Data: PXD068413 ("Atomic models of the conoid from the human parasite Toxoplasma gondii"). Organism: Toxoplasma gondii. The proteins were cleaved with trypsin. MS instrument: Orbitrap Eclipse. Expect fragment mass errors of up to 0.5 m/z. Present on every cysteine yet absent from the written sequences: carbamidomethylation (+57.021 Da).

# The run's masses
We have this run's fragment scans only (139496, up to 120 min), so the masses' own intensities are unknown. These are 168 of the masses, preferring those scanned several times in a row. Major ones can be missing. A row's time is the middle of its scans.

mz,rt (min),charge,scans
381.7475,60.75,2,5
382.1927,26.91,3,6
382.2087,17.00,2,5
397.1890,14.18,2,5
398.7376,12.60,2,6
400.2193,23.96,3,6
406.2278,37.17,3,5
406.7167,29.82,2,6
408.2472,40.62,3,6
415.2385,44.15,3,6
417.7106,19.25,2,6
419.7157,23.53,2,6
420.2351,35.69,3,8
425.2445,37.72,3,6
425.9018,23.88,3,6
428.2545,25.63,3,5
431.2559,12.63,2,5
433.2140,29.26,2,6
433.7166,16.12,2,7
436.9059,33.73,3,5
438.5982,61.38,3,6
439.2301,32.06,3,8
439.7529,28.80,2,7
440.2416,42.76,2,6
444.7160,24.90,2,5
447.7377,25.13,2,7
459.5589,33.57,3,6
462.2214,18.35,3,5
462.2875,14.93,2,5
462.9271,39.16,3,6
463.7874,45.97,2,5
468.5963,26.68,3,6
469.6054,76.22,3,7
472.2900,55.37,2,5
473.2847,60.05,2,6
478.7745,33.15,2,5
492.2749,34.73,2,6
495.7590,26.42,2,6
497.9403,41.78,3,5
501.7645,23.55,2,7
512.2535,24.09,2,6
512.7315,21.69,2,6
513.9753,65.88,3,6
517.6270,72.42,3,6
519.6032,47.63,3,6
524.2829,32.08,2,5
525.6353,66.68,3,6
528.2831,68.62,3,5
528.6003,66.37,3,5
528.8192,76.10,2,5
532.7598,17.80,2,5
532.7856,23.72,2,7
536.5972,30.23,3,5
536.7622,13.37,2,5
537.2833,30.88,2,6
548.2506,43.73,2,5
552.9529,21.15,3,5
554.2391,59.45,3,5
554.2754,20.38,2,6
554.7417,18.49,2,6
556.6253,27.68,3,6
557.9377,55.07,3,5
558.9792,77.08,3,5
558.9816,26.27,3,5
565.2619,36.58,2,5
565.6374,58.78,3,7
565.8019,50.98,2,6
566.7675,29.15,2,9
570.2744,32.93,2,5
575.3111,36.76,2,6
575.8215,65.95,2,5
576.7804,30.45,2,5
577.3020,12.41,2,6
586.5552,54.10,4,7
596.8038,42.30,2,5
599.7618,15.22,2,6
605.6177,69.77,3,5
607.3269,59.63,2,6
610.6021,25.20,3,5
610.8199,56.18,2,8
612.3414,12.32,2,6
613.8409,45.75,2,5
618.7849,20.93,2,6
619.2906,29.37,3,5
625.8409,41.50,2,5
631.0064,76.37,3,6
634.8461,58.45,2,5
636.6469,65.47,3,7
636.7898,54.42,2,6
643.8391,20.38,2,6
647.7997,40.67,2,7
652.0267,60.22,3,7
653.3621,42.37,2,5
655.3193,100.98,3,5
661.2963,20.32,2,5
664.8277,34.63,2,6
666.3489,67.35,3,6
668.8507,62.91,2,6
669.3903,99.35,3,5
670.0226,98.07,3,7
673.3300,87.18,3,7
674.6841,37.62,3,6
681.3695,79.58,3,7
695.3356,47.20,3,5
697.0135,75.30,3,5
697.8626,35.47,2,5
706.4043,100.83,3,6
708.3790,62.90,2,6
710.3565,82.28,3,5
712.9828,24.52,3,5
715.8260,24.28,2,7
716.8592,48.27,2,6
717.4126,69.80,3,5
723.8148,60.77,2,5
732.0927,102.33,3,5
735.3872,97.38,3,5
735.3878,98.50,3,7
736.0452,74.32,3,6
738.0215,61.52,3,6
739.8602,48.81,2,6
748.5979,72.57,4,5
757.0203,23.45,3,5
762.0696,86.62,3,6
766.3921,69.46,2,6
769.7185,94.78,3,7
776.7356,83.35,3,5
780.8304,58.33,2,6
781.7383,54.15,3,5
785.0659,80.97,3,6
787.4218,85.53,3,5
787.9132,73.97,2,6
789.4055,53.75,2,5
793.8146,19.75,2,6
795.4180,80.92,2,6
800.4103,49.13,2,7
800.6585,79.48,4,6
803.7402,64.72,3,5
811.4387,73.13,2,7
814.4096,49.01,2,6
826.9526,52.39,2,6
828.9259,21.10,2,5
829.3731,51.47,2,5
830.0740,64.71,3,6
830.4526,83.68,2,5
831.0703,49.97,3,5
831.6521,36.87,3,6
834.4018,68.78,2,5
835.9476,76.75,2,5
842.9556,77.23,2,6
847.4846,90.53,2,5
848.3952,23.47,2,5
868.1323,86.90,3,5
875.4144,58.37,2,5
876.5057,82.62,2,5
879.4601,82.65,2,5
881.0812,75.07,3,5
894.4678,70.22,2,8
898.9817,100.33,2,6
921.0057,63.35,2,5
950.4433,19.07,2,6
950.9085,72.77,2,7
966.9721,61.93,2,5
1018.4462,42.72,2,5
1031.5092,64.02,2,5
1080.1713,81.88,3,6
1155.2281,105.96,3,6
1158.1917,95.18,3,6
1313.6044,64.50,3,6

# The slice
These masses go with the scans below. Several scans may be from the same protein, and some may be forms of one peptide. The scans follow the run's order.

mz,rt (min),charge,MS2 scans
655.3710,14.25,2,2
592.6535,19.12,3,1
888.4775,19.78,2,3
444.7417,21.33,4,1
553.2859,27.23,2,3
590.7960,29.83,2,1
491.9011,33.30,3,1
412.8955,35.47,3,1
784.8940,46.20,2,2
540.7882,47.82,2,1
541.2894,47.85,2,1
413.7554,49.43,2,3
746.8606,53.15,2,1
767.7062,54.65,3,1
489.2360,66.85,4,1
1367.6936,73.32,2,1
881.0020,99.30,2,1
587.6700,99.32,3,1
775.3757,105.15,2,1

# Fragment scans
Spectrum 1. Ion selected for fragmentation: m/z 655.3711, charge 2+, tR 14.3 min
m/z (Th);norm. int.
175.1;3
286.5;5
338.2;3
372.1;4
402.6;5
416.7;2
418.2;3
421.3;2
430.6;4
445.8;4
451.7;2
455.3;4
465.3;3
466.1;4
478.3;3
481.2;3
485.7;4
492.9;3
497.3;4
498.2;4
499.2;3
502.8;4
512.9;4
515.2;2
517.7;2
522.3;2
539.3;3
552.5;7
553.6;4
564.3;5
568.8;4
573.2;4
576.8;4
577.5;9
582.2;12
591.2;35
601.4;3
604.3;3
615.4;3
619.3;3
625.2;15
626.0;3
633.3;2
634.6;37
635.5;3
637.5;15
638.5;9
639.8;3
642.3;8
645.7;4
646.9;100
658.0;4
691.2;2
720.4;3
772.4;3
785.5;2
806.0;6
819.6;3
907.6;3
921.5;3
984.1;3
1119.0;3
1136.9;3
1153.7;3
Assignment: unknown

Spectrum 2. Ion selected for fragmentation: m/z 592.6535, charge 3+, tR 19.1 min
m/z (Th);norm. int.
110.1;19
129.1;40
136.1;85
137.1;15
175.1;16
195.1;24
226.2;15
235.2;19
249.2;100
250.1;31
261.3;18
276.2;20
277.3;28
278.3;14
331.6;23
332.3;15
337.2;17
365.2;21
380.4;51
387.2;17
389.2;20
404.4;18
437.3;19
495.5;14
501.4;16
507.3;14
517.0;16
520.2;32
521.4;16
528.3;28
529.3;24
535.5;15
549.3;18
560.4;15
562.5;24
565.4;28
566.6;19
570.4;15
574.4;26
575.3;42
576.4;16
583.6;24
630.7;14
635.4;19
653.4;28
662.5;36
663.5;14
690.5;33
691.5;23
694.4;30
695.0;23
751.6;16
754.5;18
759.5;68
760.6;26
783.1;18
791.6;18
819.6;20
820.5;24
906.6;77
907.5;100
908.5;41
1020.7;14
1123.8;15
Assignment: GHHSPHPGPLPPPVPPR - high, 99%
Peak assignments:
mz,ion
759.5,y7
380.4,y7++
662.5,y6
565.4,y5
653.4,b6
528.3,y15+++
760.6,y7 isotope
195.1,b2
562.5,y11++
635.4,b6-H2O
110.1,Imm-H
791.6,y15++
404.4,b8++
175.1,y1
332.3,b3
1123.8,y11
663.5,y6 isotope

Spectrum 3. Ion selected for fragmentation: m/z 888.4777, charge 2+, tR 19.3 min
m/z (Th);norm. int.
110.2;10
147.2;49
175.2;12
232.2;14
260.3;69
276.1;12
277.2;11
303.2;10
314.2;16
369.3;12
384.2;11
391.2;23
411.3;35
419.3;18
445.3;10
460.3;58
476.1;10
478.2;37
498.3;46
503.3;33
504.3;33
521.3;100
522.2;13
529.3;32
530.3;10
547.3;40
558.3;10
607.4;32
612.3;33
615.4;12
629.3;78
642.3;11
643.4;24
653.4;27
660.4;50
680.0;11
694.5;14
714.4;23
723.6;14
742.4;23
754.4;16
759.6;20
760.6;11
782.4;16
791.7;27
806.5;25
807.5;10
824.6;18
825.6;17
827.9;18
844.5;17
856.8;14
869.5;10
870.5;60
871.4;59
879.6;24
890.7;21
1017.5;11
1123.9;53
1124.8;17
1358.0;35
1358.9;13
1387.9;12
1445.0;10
Same neutral mass as scan 2, in a different charge state and at about the same time. Recurring here: scan 2's b6, y1, y7, y11 and y15++.
Assignment: GHHSPHPGPLPPPVPPR - high, 99%
Peak assignments:
mz,ion
1123.9,y11
498.3,b5-H2O
1358.0,y13
791.7,y15++
653.4,b6
879.6,parent-H2O++
391.2,a4
759.6,y7
419.3,b4
1124.8,y11 isotope
314.2,b3-H2O
1358.9,y13 isotope
175.2,y1
369.3,y3
760.6,y7 isotope
1017.5,b10
1445.0,y14
110.2,Imm-H

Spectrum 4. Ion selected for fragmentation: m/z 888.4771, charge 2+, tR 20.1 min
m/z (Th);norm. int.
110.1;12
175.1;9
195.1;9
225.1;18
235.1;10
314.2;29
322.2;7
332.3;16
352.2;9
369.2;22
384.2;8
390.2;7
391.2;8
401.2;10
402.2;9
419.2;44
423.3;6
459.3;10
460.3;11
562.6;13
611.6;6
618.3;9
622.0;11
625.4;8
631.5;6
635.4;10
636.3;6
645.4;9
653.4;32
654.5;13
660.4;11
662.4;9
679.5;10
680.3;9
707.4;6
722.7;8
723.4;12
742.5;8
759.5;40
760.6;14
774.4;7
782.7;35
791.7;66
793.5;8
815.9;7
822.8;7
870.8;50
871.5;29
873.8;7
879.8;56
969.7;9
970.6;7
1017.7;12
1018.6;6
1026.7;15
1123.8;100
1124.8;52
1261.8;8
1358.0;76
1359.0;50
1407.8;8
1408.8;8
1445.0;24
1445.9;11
Same neutral mass as scan 2, in a different charge state. The peaks in common include that scan's b3, b6, y1, y6, y7, y11, y11++ and y15++.
Assignment: GHHSPHPGPLPPPVPPR - high, 99%
Peak assignments:
mz,ion
1123.8,y11
1358.0,y13
791.7,y15++
879.8,parent-H2O++
1124.8,y11 isotope
1359.0,y13 isotope
419.2,b4
759.5,y7
782.7,y15-H2O++
653.4,b6
314.2,b3-H2O
1445.0,y14
369.2,y3
332.3,b3
1026.7,y10
760.6,y7 isotope
654.5,b6 isotope
562.6,y11++
110.1,Imm-H
1017.7,b10
1445.9,y14 isotope
679.5,y13++
401.2,b4-H2O
635.4,b6-H2O
662.4,y6
352.2,y3-NH3
175.1,y1
195.1,b2
645.4,y6-NH3
969.7,y9
742.5,y7-NH3
1407.8,b14
625.4,a6
1408.8,b14 isotope
391.2,a4
1018.6,b10 isotope

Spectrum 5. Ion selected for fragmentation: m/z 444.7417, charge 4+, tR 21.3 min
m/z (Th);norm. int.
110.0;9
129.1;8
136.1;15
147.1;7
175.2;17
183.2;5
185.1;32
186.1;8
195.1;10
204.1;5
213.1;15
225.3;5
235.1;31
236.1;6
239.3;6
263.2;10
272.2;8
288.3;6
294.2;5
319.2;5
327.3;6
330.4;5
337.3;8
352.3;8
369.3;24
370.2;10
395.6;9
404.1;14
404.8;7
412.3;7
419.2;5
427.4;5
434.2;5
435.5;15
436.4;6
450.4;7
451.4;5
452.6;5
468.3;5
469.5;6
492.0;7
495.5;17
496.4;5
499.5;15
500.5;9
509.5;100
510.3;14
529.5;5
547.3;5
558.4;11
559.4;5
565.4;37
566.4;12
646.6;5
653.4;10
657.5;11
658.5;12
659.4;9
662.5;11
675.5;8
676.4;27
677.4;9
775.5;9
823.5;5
Same neutral mass as scan 2, at another charge, but 2 min later. The peaks in common include that scan's b2, b6, y1, y5 and y6.
Assignment: GHHSPHPGPLPPPVPPR - high, 99%
Peak assignments:
mz,ion
509.5,b10++
565.4,y5
185.1,y3++
235.1,y4++
369.3,y3
175.2,y1
566.4,y5 isotope
662.5,y6
195.1,b2
653.4,b6
110.0,Imm-H
272.2,y2
352.3,y3-NH3
327.3,b6++
468.3,y4
419.2,b4

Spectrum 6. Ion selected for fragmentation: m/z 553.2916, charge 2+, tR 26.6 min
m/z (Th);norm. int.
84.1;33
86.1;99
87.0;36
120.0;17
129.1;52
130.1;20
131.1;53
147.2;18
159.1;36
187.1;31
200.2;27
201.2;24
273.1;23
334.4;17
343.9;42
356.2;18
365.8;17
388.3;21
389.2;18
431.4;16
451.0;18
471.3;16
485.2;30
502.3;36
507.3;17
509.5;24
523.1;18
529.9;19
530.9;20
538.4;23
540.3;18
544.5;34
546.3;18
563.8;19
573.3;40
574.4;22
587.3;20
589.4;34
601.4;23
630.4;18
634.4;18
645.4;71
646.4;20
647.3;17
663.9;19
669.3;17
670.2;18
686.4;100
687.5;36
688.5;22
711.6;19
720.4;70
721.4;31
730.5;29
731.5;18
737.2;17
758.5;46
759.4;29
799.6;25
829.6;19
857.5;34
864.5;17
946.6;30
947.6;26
Assignment: SANIFAAQQR - high, 99%
Peak assignments:
mz,ion
86.1,Imm-L/I
720.4,y6
131.1,a2
573.3,y5
502.3,y4
159.1,b2
544.5,parent-H2O++
721.4,y6 isotope
947.6,y8
273.1,b3
587.3,b6-NH3
120.0,Imm-F
431.4,y3

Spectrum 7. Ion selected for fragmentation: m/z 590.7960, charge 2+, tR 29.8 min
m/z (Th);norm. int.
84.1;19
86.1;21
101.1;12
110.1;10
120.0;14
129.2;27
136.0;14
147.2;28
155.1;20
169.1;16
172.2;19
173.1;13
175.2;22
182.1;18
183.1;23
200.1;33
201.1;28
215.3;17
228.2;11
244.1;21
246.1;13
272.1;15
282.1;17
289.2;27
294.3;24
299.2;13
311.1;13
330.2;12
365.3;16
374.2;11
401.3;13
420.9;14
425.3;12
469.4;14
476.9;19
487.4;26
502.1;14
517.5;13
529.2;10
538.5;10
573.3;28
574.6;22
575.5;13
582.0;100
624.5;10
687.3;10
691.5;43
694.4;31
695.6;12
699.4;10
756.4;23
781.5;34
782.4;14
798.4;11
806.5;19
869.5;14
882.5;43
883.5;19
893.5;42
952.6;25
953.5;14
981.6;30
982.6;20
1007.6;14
Assignment: QAVTSAEEAFK - high, 99%
Peak assignments:
mz,ion
582.0,parent-H2O++
882.5,y8
781.5,y7
200.1,b2
694.4,y6
981.6,y9
147.2,y1
129.2,y1-H2O
487.4,b5
294.3,y2
183.1,b2-NH3
982.6,y9 isotope
172.2,a2
883.5,y8 isotope
182.1,b2-H2O
365.3,y3
120.0,Imm-F
469.4,b5-H2O
782.4,y7 isotope
869.5,b9-H2O
299.2,b3
695.6,y6 isotope
101.1,a1
798.4,b8-H2O

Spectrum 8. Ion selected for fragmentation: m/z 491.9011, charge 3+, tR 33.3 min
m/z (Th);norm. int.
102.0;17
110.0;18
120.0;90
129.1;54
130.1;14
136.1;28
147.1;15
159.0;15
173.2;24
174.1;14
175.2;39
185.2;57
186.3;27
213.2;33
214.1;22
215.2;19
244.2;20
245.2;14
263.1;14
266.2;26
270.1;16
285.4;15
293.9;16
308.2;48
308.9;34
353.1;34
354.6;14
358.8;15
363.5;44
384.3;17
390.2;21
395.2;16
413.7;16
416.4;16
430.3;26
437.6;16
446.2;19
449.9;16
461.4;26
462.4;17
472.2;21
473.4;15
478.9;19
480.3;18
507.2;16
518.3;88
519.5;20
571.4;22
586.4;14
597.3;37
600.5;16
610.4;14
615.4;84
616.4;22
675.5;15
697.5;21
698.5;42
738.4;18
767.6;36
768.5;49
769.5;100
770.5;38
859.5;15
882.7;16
Assignment: GAHSPFFDPGASQR - high, 99%
Peak assignments:
mz,ion
120.0,Imm-F
518.3,y5
615.4,y6
129.1,b2
175.2,y1
597.3,b6
353.1,b4
430.3,b8++ or y8-H2O++
266.2,b3
461.4,y4
616.4,y6 isotope
390.2,y3
519.5,y5 isotope
478.9,b9++
110.0,Imm-H
507.2,b10++
859.5,b8
586.4,b12++

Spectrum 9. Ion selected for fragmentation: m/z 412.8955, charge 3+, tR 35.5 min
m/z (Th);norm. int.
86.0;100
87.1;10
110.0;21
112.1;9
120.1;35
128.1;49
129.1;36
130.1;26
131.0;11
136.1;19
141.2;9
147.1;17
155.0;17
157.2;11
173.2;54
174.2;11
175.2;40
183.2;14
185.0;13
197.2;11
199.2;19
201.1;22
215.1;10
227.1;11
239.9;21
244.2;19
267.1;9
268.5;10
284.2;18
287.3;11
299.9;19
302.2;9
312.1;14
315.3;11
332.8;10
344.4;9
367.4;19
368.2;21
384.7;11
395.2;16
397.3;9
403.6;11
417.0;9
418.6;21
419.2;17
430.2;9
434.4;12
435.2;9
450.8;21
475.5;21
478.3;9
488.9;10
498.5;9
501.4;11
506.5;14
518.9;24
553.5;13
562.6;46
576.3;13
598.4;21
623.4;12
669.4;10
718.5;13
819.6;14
Assignment: LSSLTAADFRR - high, 99%
Peak assignments:
mz,ion
86.0,Imm-L/I
173.2,a2
562.6,y10++
175.2,y1
120.1,Imm-F
518.9,y9++
201.1,b2
368.2,y6++
475.5,y8++
183.2,b2-H2O
576.3,y4-NH3
287.3,b6++
332.8,y5++
478.3,y3

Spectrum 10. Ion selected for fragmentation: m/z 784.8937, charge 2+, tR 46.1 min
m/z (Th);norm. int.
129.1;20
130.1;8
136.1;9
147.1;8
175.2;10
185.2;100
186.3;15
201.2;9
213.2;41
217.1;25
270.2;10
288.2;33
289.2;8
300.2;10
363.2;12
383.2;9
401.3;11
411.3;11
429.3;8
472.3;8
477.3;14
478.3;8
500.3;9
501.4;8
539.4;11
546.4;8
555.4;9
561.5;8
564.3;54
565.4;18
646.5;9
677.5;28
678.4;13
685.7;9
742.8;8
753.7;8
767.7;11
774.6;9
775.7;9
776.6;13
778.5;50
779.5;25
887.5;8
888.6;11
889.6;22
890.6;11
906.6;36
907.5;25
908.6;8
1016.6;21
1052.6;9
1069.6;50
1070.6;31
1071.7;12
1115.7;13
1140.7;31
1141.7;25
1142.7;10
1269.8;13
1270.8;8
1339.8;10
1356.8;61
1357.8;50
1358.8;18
Assignment: LVSEAYQTLSNSEK - high, 99%
Peak assignments:
mz,ion
185.2,a2
1356.8,y12
564.3,y5
778.5,y7
1069.6,y9
1357.8,y12 isotope
213.2,b2
906.6,y8
1070.6,y9 isotope
1140.7,y10
677.5,y6
1141.7,y10 isotope
779.5,y7 isotope
907.5,y8 isotope
889.6,y8-NH3
129.1,y1-H2O
565.4,y5 isotope
477.3,y4
1269.8,y11
678.4,y6 isotope
363.2,y3
890.6,y8-NH3 isotope
401.3,a4
411.3,b4-H2O
300.2,b3
1339.8,y12-NH3
500.3,b5
136.1,Imm-Y
1052.6,y9-NH3
1270.8,y11 isotope
472.3,a5
546.4,y5-H2O
147.1,y1
429.3,b4

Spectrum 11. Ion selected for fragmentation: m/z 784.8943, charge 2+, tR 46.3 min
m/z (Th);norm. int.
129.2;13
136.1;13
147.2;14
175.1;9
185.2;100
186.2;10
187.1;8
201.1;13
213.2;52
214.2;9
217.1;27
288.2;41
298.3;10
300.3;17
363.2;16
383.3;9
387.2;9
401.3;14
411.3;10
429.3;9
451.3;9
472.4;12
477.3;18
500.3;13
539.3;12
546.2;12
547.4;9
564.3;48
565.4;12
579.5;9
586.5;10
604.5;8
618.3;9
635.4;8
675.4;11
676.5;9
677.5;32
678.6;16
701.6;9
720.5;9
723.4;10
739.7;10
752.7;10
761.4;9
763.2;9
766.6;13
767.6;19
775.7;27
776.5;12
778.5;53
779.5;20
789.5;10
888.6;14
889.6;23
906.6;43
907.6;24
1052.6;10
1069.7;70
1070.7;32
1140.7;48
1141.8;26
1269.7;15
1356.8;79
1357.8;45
Same precursor as scan 10 and at about the same time. Recurring here: that scan's y5, y6, y7, y8, y9, y10, y11 and y12.
Assignment: LVSEAYQTLSNSEK - high, 99%
Peak assignments:
mz,ion
185.2,a2
1356.8,y12
1069.7,y9
778.5,y7
213.2,b2
564.3,y5
1140.7,y10
1357.8,y12 isotope
906.6,y8
1070.7,y9 isotope
677.5,y6
1141.8,y10 isotope
907.6,y8 isotope
779.5,y7 isotope
477.3,y4
300.3,b3
363.2,y3
678.6,y6 isotope
1269.7,y11
888.6,y8-H2O
401.3,a4
147.2,y1
500.3,b5
129.2,y1-H2O
136.1,Imm-Y
565.4,y5 isotope
472.4,a5
1052.6,y9-NH3
411.3,b4-H2O
429.3,b4
635.4,y11++ or a6

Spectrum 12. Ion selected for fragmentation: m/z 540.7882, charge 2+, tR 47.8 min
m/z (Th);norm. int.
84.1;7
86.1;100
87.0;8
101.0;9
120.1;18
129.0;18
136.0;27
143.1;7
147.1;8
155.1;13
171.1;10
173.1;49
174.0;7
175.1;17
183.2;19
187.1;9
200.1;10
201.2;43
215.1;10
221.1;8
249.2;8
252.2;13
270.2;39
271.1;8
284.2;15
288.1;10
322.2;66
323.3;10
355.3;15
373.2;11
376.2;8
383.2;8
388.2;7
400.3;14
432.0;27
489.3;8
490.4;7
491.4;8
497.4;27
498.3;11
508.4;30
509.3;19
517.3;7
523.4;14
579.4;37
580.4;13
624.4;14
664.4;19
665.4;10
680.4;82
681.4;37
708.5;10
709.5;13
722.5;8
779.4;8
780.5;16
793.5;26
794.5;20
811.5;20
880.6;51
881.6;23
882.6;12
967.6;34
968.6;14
Against scan 9, the neutral mass is about 156.10 Da lighter. The peaks in common include scan 9's b2 and y1. Moved by the same mass: scan 9's y3 to 322.2 (y2 here).
Assignment: LSSLTAADFR - high, 99%
Peak assignments:
mz,ion
680.4,y6
322.2,y2
880.6,y8
173.1,a2
201.2,b2
270.2,b3-H2O
579.4,y5
681.4,y6 isotope
967.6,y9
508.4,y4
793.5,y7
881.6,y8 isotope
183.2,b2-H2O
120.1,Imm-F
175.1,y1
968.6,y9 isotope
580.4,y5 isotope
288.1,b3
383.2,b4-H2O
388.2,y7-H2O++

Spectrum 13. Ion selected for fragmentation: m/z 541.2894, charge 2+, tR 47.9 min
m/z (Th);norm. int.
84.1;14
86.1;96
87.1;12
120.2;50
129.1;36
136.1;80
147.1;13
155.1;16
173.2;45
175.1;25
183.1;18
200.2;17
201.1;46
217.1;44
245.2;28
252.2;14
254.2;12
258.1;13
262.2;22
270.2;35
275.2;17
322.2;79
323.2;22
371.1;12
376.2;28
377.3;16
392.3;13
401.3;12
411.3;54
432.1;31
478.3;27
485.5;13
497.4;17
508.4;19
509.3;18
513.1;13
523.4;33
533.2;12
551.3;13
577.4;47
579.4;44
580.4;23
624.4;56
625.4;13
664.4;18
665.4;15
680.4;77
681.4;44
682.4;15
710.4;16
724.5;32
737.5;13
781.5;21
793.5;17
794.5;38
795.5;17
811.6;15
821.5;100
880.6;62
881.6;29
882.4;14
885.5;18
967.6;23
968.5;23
Assignment: LSSLTAADFR isolated at M+1 - high, 99%
Peak assignments:
mz,ion
322.2,y2
680.4,y6
880.6,y8
120.2,Imm-F
201.1,b2
173.2,a2
681.4,y6 isotope
579.4,y5
270.2,b3-H2O
881.6,y8 isotope
175.1,y1
967.6,y9
508.4,y4
183.1,b2-H2O
793.5,y7
401.3,b4

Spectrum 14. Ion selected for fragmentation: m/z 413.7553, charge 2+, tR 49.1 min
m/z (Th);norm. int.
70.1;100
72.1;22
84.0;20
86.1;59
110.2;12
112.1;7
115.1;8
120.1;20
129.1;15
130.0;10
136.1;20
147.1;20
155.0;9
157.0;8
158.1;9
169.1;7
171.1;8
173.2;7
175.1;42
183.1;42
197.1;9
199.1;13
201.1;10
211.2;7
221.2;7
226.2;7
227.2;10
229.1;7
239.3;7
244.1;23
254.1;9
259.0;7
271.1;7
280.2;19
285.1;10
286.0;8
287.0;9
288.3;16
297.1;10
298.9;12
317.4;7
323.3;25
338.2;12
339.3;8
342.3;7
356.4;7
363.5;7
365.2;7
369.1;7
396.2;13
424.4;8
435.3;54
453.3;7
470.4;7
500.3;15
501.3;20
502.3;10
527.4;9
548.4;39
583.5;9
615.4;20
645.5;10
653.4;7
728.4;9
Assignment: LDQLLPK - low, 50%; alternatively none of these - low, 50%
Peak assignments:
mz,ion
70.1,Imm-P
244.1,y2
147.1,y1
129.1,y1-H2O
201.1,a2
583.5,b5
211.2,b2-H2O
229.1,b2
226.2,y2-H2O

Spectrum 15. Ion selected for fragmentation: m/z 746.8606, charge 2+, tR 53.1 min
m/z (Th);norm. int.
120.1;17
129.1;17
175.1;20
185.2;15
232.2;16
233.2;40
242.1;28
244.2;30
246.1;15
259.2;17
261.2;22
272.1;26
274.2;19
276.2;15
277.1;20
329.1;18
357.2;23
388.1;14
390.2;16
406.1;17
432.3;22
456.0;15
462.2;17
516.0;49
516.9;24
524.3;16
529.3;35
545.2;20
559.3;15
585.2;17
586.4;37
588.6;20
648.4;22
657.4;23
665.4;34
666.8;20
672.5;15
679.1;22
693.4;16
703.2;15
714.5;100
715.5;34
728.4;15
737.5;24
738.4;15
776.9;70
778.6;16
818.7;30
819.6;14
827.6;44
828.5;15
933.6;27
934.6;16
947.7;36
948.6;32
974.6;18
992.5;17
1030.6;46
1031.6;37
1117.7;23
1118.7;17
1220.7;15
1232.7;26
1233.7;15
Assignment: LFEEM[Oxidation]LGAGPEAGR - high, 99%
Peak assignments:
mz,ion
714.5,y8
827.6,y9
233.2,a2
586.4,y6
529.3,y5
715.5,y8 isotope
1232.7,y12
657.4,y7
261.2,b2
432.3,y4
648.4,b5-H2O
175.1,y1
974.6,y10
120.1,Imm-F
390.2,b3
232.2,y2
828.5,y9 isotope
1233.7,y12 isotope

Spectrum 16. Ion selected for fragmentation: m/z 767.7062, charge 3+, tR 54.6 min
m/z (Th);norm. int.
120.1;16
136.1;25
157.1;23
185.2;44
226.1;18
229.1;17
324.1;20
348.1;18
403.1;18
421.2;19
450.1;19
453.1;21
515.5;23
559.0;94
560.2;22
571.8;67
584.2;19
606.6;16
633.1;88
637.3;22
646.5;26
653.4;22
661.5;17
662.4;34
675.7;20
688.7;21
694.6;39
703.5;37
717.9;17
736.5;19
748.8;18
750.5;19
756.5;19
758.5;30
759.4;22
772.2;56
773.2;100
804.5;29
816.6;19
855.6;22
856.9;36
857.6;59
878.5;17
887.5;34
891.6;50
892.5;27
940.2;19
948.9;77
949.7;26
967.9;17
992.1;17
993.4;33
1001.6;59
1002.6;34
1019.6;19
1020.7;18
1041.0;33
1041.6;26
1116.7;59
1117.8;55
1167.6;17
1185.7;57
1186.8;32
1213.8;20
Assignment: RNPFGWEGGPSPGASTGPVSTSR - high, 99%
Peak assignments:
mz,ion
559.0,y12++
633.1,b12-H2O++
1116.7,y12
1001.6,b9
1185.7,b11
772.2,y17++
891.6,y9
703.5,y7
1002.6,b9 isotope
887.5,b7
1186.8,b11 isotope
758.5,b6
804.5,y8
892.5,y9 isotope
646.5,y6
136.1,b2++
515.5,b4
1019.6,y11
403.1,y8++
661.5,b13-H2O++
967.9,y20++
120.1,Imm-F

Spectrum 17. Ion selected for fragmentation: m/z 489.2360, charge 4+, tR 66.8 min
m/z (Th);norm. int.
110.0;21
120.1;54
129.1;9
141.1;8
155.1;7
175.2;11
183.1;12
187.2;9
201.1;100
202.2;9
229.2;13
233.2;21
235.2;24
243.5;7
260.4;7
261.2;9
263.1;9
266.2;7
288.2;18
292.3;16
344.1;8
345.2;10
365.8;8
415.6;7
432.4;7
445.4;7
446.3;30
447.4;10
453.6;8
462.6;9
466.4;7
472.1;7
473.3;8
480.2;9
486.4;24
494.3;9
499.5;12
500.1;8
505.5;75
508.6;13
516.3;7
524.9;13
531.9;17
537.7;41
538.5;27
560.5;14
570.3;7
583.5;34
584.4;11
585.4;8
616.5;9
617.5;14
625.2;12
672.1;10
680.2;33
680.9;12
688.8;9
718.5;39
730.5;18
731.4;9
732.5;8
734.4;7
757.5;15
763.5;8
Assignment: DLDPHQEAGNFFHTLGR - high, 99%
Peak assignments:
mz,ion
201.1,a2
505.5,y13+++
120.1,Imm-F
583.5,y5
446.3,y4
110.0,Imm-H
730.5,y6
292.3,y5++
757.5,y13++
560.5,y10++
524.9,y9++
229.2,b2
625.2,y11++
175.2,y1
584.4,y5 isotope
345.2,y3
447.4,y4 isotope
731.4,y6 isotope
688.8,y12++
365.8,y6++
344.1,b3

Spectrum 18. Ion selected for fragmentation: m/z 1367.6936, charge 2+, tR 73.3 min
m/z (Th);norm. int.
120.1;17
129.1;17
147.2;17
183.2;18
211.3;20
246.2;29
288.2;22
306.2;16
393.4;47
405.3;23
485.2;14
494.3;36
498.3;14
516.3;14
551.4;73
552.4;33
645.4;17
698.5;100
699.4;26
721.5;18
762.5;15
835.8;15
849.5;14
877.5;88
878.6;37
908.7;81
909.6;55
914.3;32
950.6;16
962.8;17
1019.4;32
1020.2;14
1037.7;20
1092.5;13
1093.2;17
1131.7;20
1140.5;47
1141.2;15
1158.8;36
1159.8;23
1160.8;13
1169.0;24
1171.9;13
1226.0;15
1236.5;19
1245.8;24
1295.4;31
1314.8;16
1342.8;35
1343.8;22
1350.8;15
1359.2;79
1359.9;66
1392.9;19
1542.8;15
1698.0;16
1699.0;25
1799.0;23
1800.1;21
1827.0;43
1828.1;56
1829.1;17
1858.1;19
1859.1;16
Assignment: GVQGGGPPARPPSPSPEEEPIFGTFVK - high, 99%
Peak assignments:
mz,ion
698.5,y6
877.5,b10
908.7,y8
1359.2,parent-H2O++
551.4,y5
1828.1,b19 isotope
909.6,y8 isotope
1140.5,y21++
393.4,y3
1827.0,b19
878.6,b10 isotope
494.3,y4
1158.8,b13
1342.8,b15
552.4,y5 isotope
914.3,b19++
1019.4,b21++
246.2,y2
699.4,y6 isotope
1159.8,b13 isotope
1343.8,b15 isotope
1037.7,y9
1858.1,y17
1392.9,y12
721.5,b9
129.1,a2 or y1-H2O
147.2,y1
962.8,b20++
120.1,Imm-F
1698.0,b18
1859.1,y17 isotope
1226.0,y24++
849.5,a10
1171.9,b24++

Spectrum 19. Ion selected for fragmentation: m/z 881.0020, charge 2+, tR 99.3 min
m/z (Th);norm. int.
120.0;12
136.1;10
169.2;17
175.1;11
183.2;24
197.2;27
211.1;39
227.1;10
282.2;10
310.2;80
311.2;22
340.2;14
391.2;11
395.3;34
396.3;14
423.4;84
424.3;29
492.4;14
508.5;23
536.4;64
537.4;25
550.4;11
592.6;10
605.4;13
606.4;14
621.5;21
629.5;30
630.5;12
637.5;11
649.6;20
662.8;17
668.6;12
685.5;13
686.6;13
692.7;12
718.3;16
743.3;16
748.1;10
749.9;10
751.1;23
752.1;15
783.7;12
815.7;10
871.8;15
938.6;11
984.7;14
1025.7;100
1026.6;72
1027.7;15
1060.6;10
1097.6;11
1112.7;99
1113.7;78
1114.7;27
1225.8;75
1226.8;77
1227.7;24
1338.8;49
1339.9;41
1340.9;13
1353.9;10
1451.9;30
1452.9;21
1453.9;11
Assignment: LPVLLLSPALDQYYR - high, 99%
Peak assignments:
mz,ion
1025.7,y8
1112.7,y9
423.4,b4
310.2,b3
1113.7,y9 isotope
1225.8,y10
1026.6,y8 isotope
536.4,b5
1338.8,y11
1339.9,y11 isotope
211.1,b2
395.3,a4
629.5,y4
1451.9,y12
424.3,b4 isotope
537.4,b5 isotope
183.2,a2
508.5,a5
621.5,a6
1452.9,y12 isotope
649.6,b6
630.5,y4 isotope
175.1,y1
136.1,Imm-Y
815.7,b8-H2O or y14-H2O++
282.2,a3

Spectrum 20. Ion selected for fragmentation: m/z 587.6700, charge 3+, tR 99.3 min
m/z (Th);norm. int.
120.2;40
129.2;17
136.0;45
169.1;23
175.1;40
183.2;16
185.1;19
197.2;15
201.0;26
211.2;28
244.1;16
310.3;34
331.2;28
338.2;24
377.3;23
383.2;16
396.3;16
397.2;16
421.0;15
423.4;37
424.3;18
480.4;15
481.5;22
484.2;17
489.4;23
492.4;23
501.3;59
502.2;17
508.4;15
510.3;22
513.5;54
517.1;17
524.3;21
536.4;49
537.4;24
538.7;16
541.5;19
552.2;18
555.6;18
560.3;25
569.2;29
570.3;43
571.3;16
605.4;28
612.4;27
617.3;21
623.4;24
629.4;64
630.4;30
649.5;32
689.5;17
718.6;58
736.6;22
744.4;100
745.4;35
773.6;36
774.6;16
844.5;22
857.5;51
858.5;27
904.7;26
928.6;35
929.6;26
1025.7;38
The same neutral mass as scan 19, at another charge and at about the same time. Shared peaks include scan 19's b2, b3, b4, b5, b6, y1, y4 and y8.
Assignment: LPVLLLSPALDQYYR - high, 99%
Peak assignments:
mz,ion
744.4,y5
629.4,y4
501.3,y3
513.5,y8++
857.5,y6
536.4,b5
136.0,Imm-Y
175.1,y1
1025.7,y8
423.4,b4
745.4,y5 isotope
928.6,y7
310.3,b3
649.5,b6
630.4,y4 isotope
211.2,b2
612.4,y4-NH3
858.5,y6 isotope
904.7,b9
929.6,y7 isotope
338.2,y2
736.6,b7
502.2,y3 isotope
183.2,a2
508.4,a5

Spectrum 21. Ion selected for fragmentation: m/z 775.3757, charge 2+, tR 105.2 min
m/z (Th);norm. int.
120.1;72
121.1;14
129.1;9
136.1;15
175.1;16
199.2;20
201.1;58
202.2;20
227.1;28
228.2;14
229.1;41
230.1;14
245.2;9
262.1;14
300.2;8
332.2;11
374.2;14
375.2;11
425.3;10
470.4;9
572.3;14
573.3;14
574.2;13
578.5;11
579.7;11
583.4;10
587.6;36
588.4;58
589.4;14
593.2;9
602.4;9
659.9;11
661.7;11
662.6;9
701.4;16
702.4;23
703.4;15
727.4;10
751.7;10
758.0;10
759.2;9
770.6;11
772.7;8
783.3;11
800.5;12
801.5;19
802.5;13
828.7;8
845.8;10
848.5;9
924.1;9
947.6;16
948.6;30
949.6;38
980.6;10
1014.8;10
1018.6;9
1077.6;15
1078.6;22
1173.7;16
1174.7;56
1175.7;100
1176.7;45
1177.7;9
Assignment: DLFPEFVEFYSR isolated at M+1 - fairly high, 90%
Peak assignments:
mz,ion
120.1,Imm-F
201.1,a2
229.1,b2
587.6,y9++
947.6,y7
701.4,y5
175.1,y1
1173.7,y9
136.1,Imm-Y
262.1,y2
572.3,y4
800.5,y6
425.3,y3
245.2,y2-NH3
848.5,b7
602.4,b5

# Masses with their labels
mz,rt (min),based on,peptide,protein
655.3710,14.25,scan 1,unlabelled,-
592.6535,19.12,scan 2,GHHSPHPGPLPPPVPPR,Transmembrane protein (A0A125YZ28)
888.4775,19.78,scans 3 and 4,GHHSPHPGPLPPPVPPR,Transmembrane protein (A0A125YZ28)
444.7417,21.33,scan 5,GHHSPHPGPLPPPVPPR,Transmembrane protein (A0A125YZ28)
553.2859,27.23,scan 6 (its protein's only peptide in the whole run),SANIFAAQQR,"Sigma-70, region 3 protein (S8F2G3) (rests on one peptide)"
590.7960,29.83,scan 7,QAVTSAEEAFK,Transmembrane protein (A0A125YVA8)
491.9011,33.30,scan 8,GAHSPFFDPGASQR,DnaJ domain-containing protein (S8GDN0)
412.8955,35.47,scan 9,LSSLTAADFRR,Transmembrane protein (A0A125YVA8)
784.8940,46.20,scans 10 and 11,LVSEAYQTLSNSEK,DnaJ domain-containing protein (S8GDN0)
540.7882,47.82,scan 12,LSSLTAADFR,Transmembrane protein (A0A125YVA8)
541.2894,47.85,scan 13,LSSLTAADFR isolated at M+1,Transmembrane protein (A0A125YVA8)
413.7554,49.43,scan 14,LDQLLPK (only a guess),-
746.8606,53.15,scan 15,LFEEM[Oxidation]LGAGPEAGR,DnaJ domain-containing protein (S8GDN0)
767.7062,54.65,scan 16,RNPFGWEGGPSPGASTGPVSTSR,DnaJ domain-containing protein (S8GDN0)
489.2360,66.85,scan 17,DLDPHQEAGNFFHTLGR,DnaJ domain-containing protein (S8GDN0)
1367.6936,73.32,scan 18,GVQGGGPPARPPSPSPEEEPIFGTFVK,Transmembrane protein (A0A125YZ28)
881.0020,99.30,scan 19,LPVLLLSPALDQYYR,Transmembrane protein (A0A125YVA8)
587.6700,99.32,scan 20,LPVLLLSPALDQYYR,Transmembrane protein (A0A125YVA8)
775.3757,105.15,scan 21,DLFPEFVEFYSR isolated at M+1,"Alpha-1,4 glucan phosphorylase (S8EYF4)"

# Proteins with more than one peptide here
- Scans 2, 3, 4, 5 and 18: 2 peptides of Transmembrane protein (TGME49_247520, A0A125YZ28). These scans cover residues 64-90 and 109-125 of its 256 residues.
- Scans 7, 9, 12, 13, 19 and 20: 4 peptides of Transmembrane protein (TGME49_304490, A0A125YVA8). These scans cover residues 142-152, 177-191 and 246-256 of its 294 residues.
- Scans 8, 10, 11, 15, 16 and 17: 5 peptides of DnaJ domain-containing protein (TGME49_214530, S8GDN0). These scans cover residues 447-460, 578-600, 634-650, 652-665 and 671-684 of its 755 residues.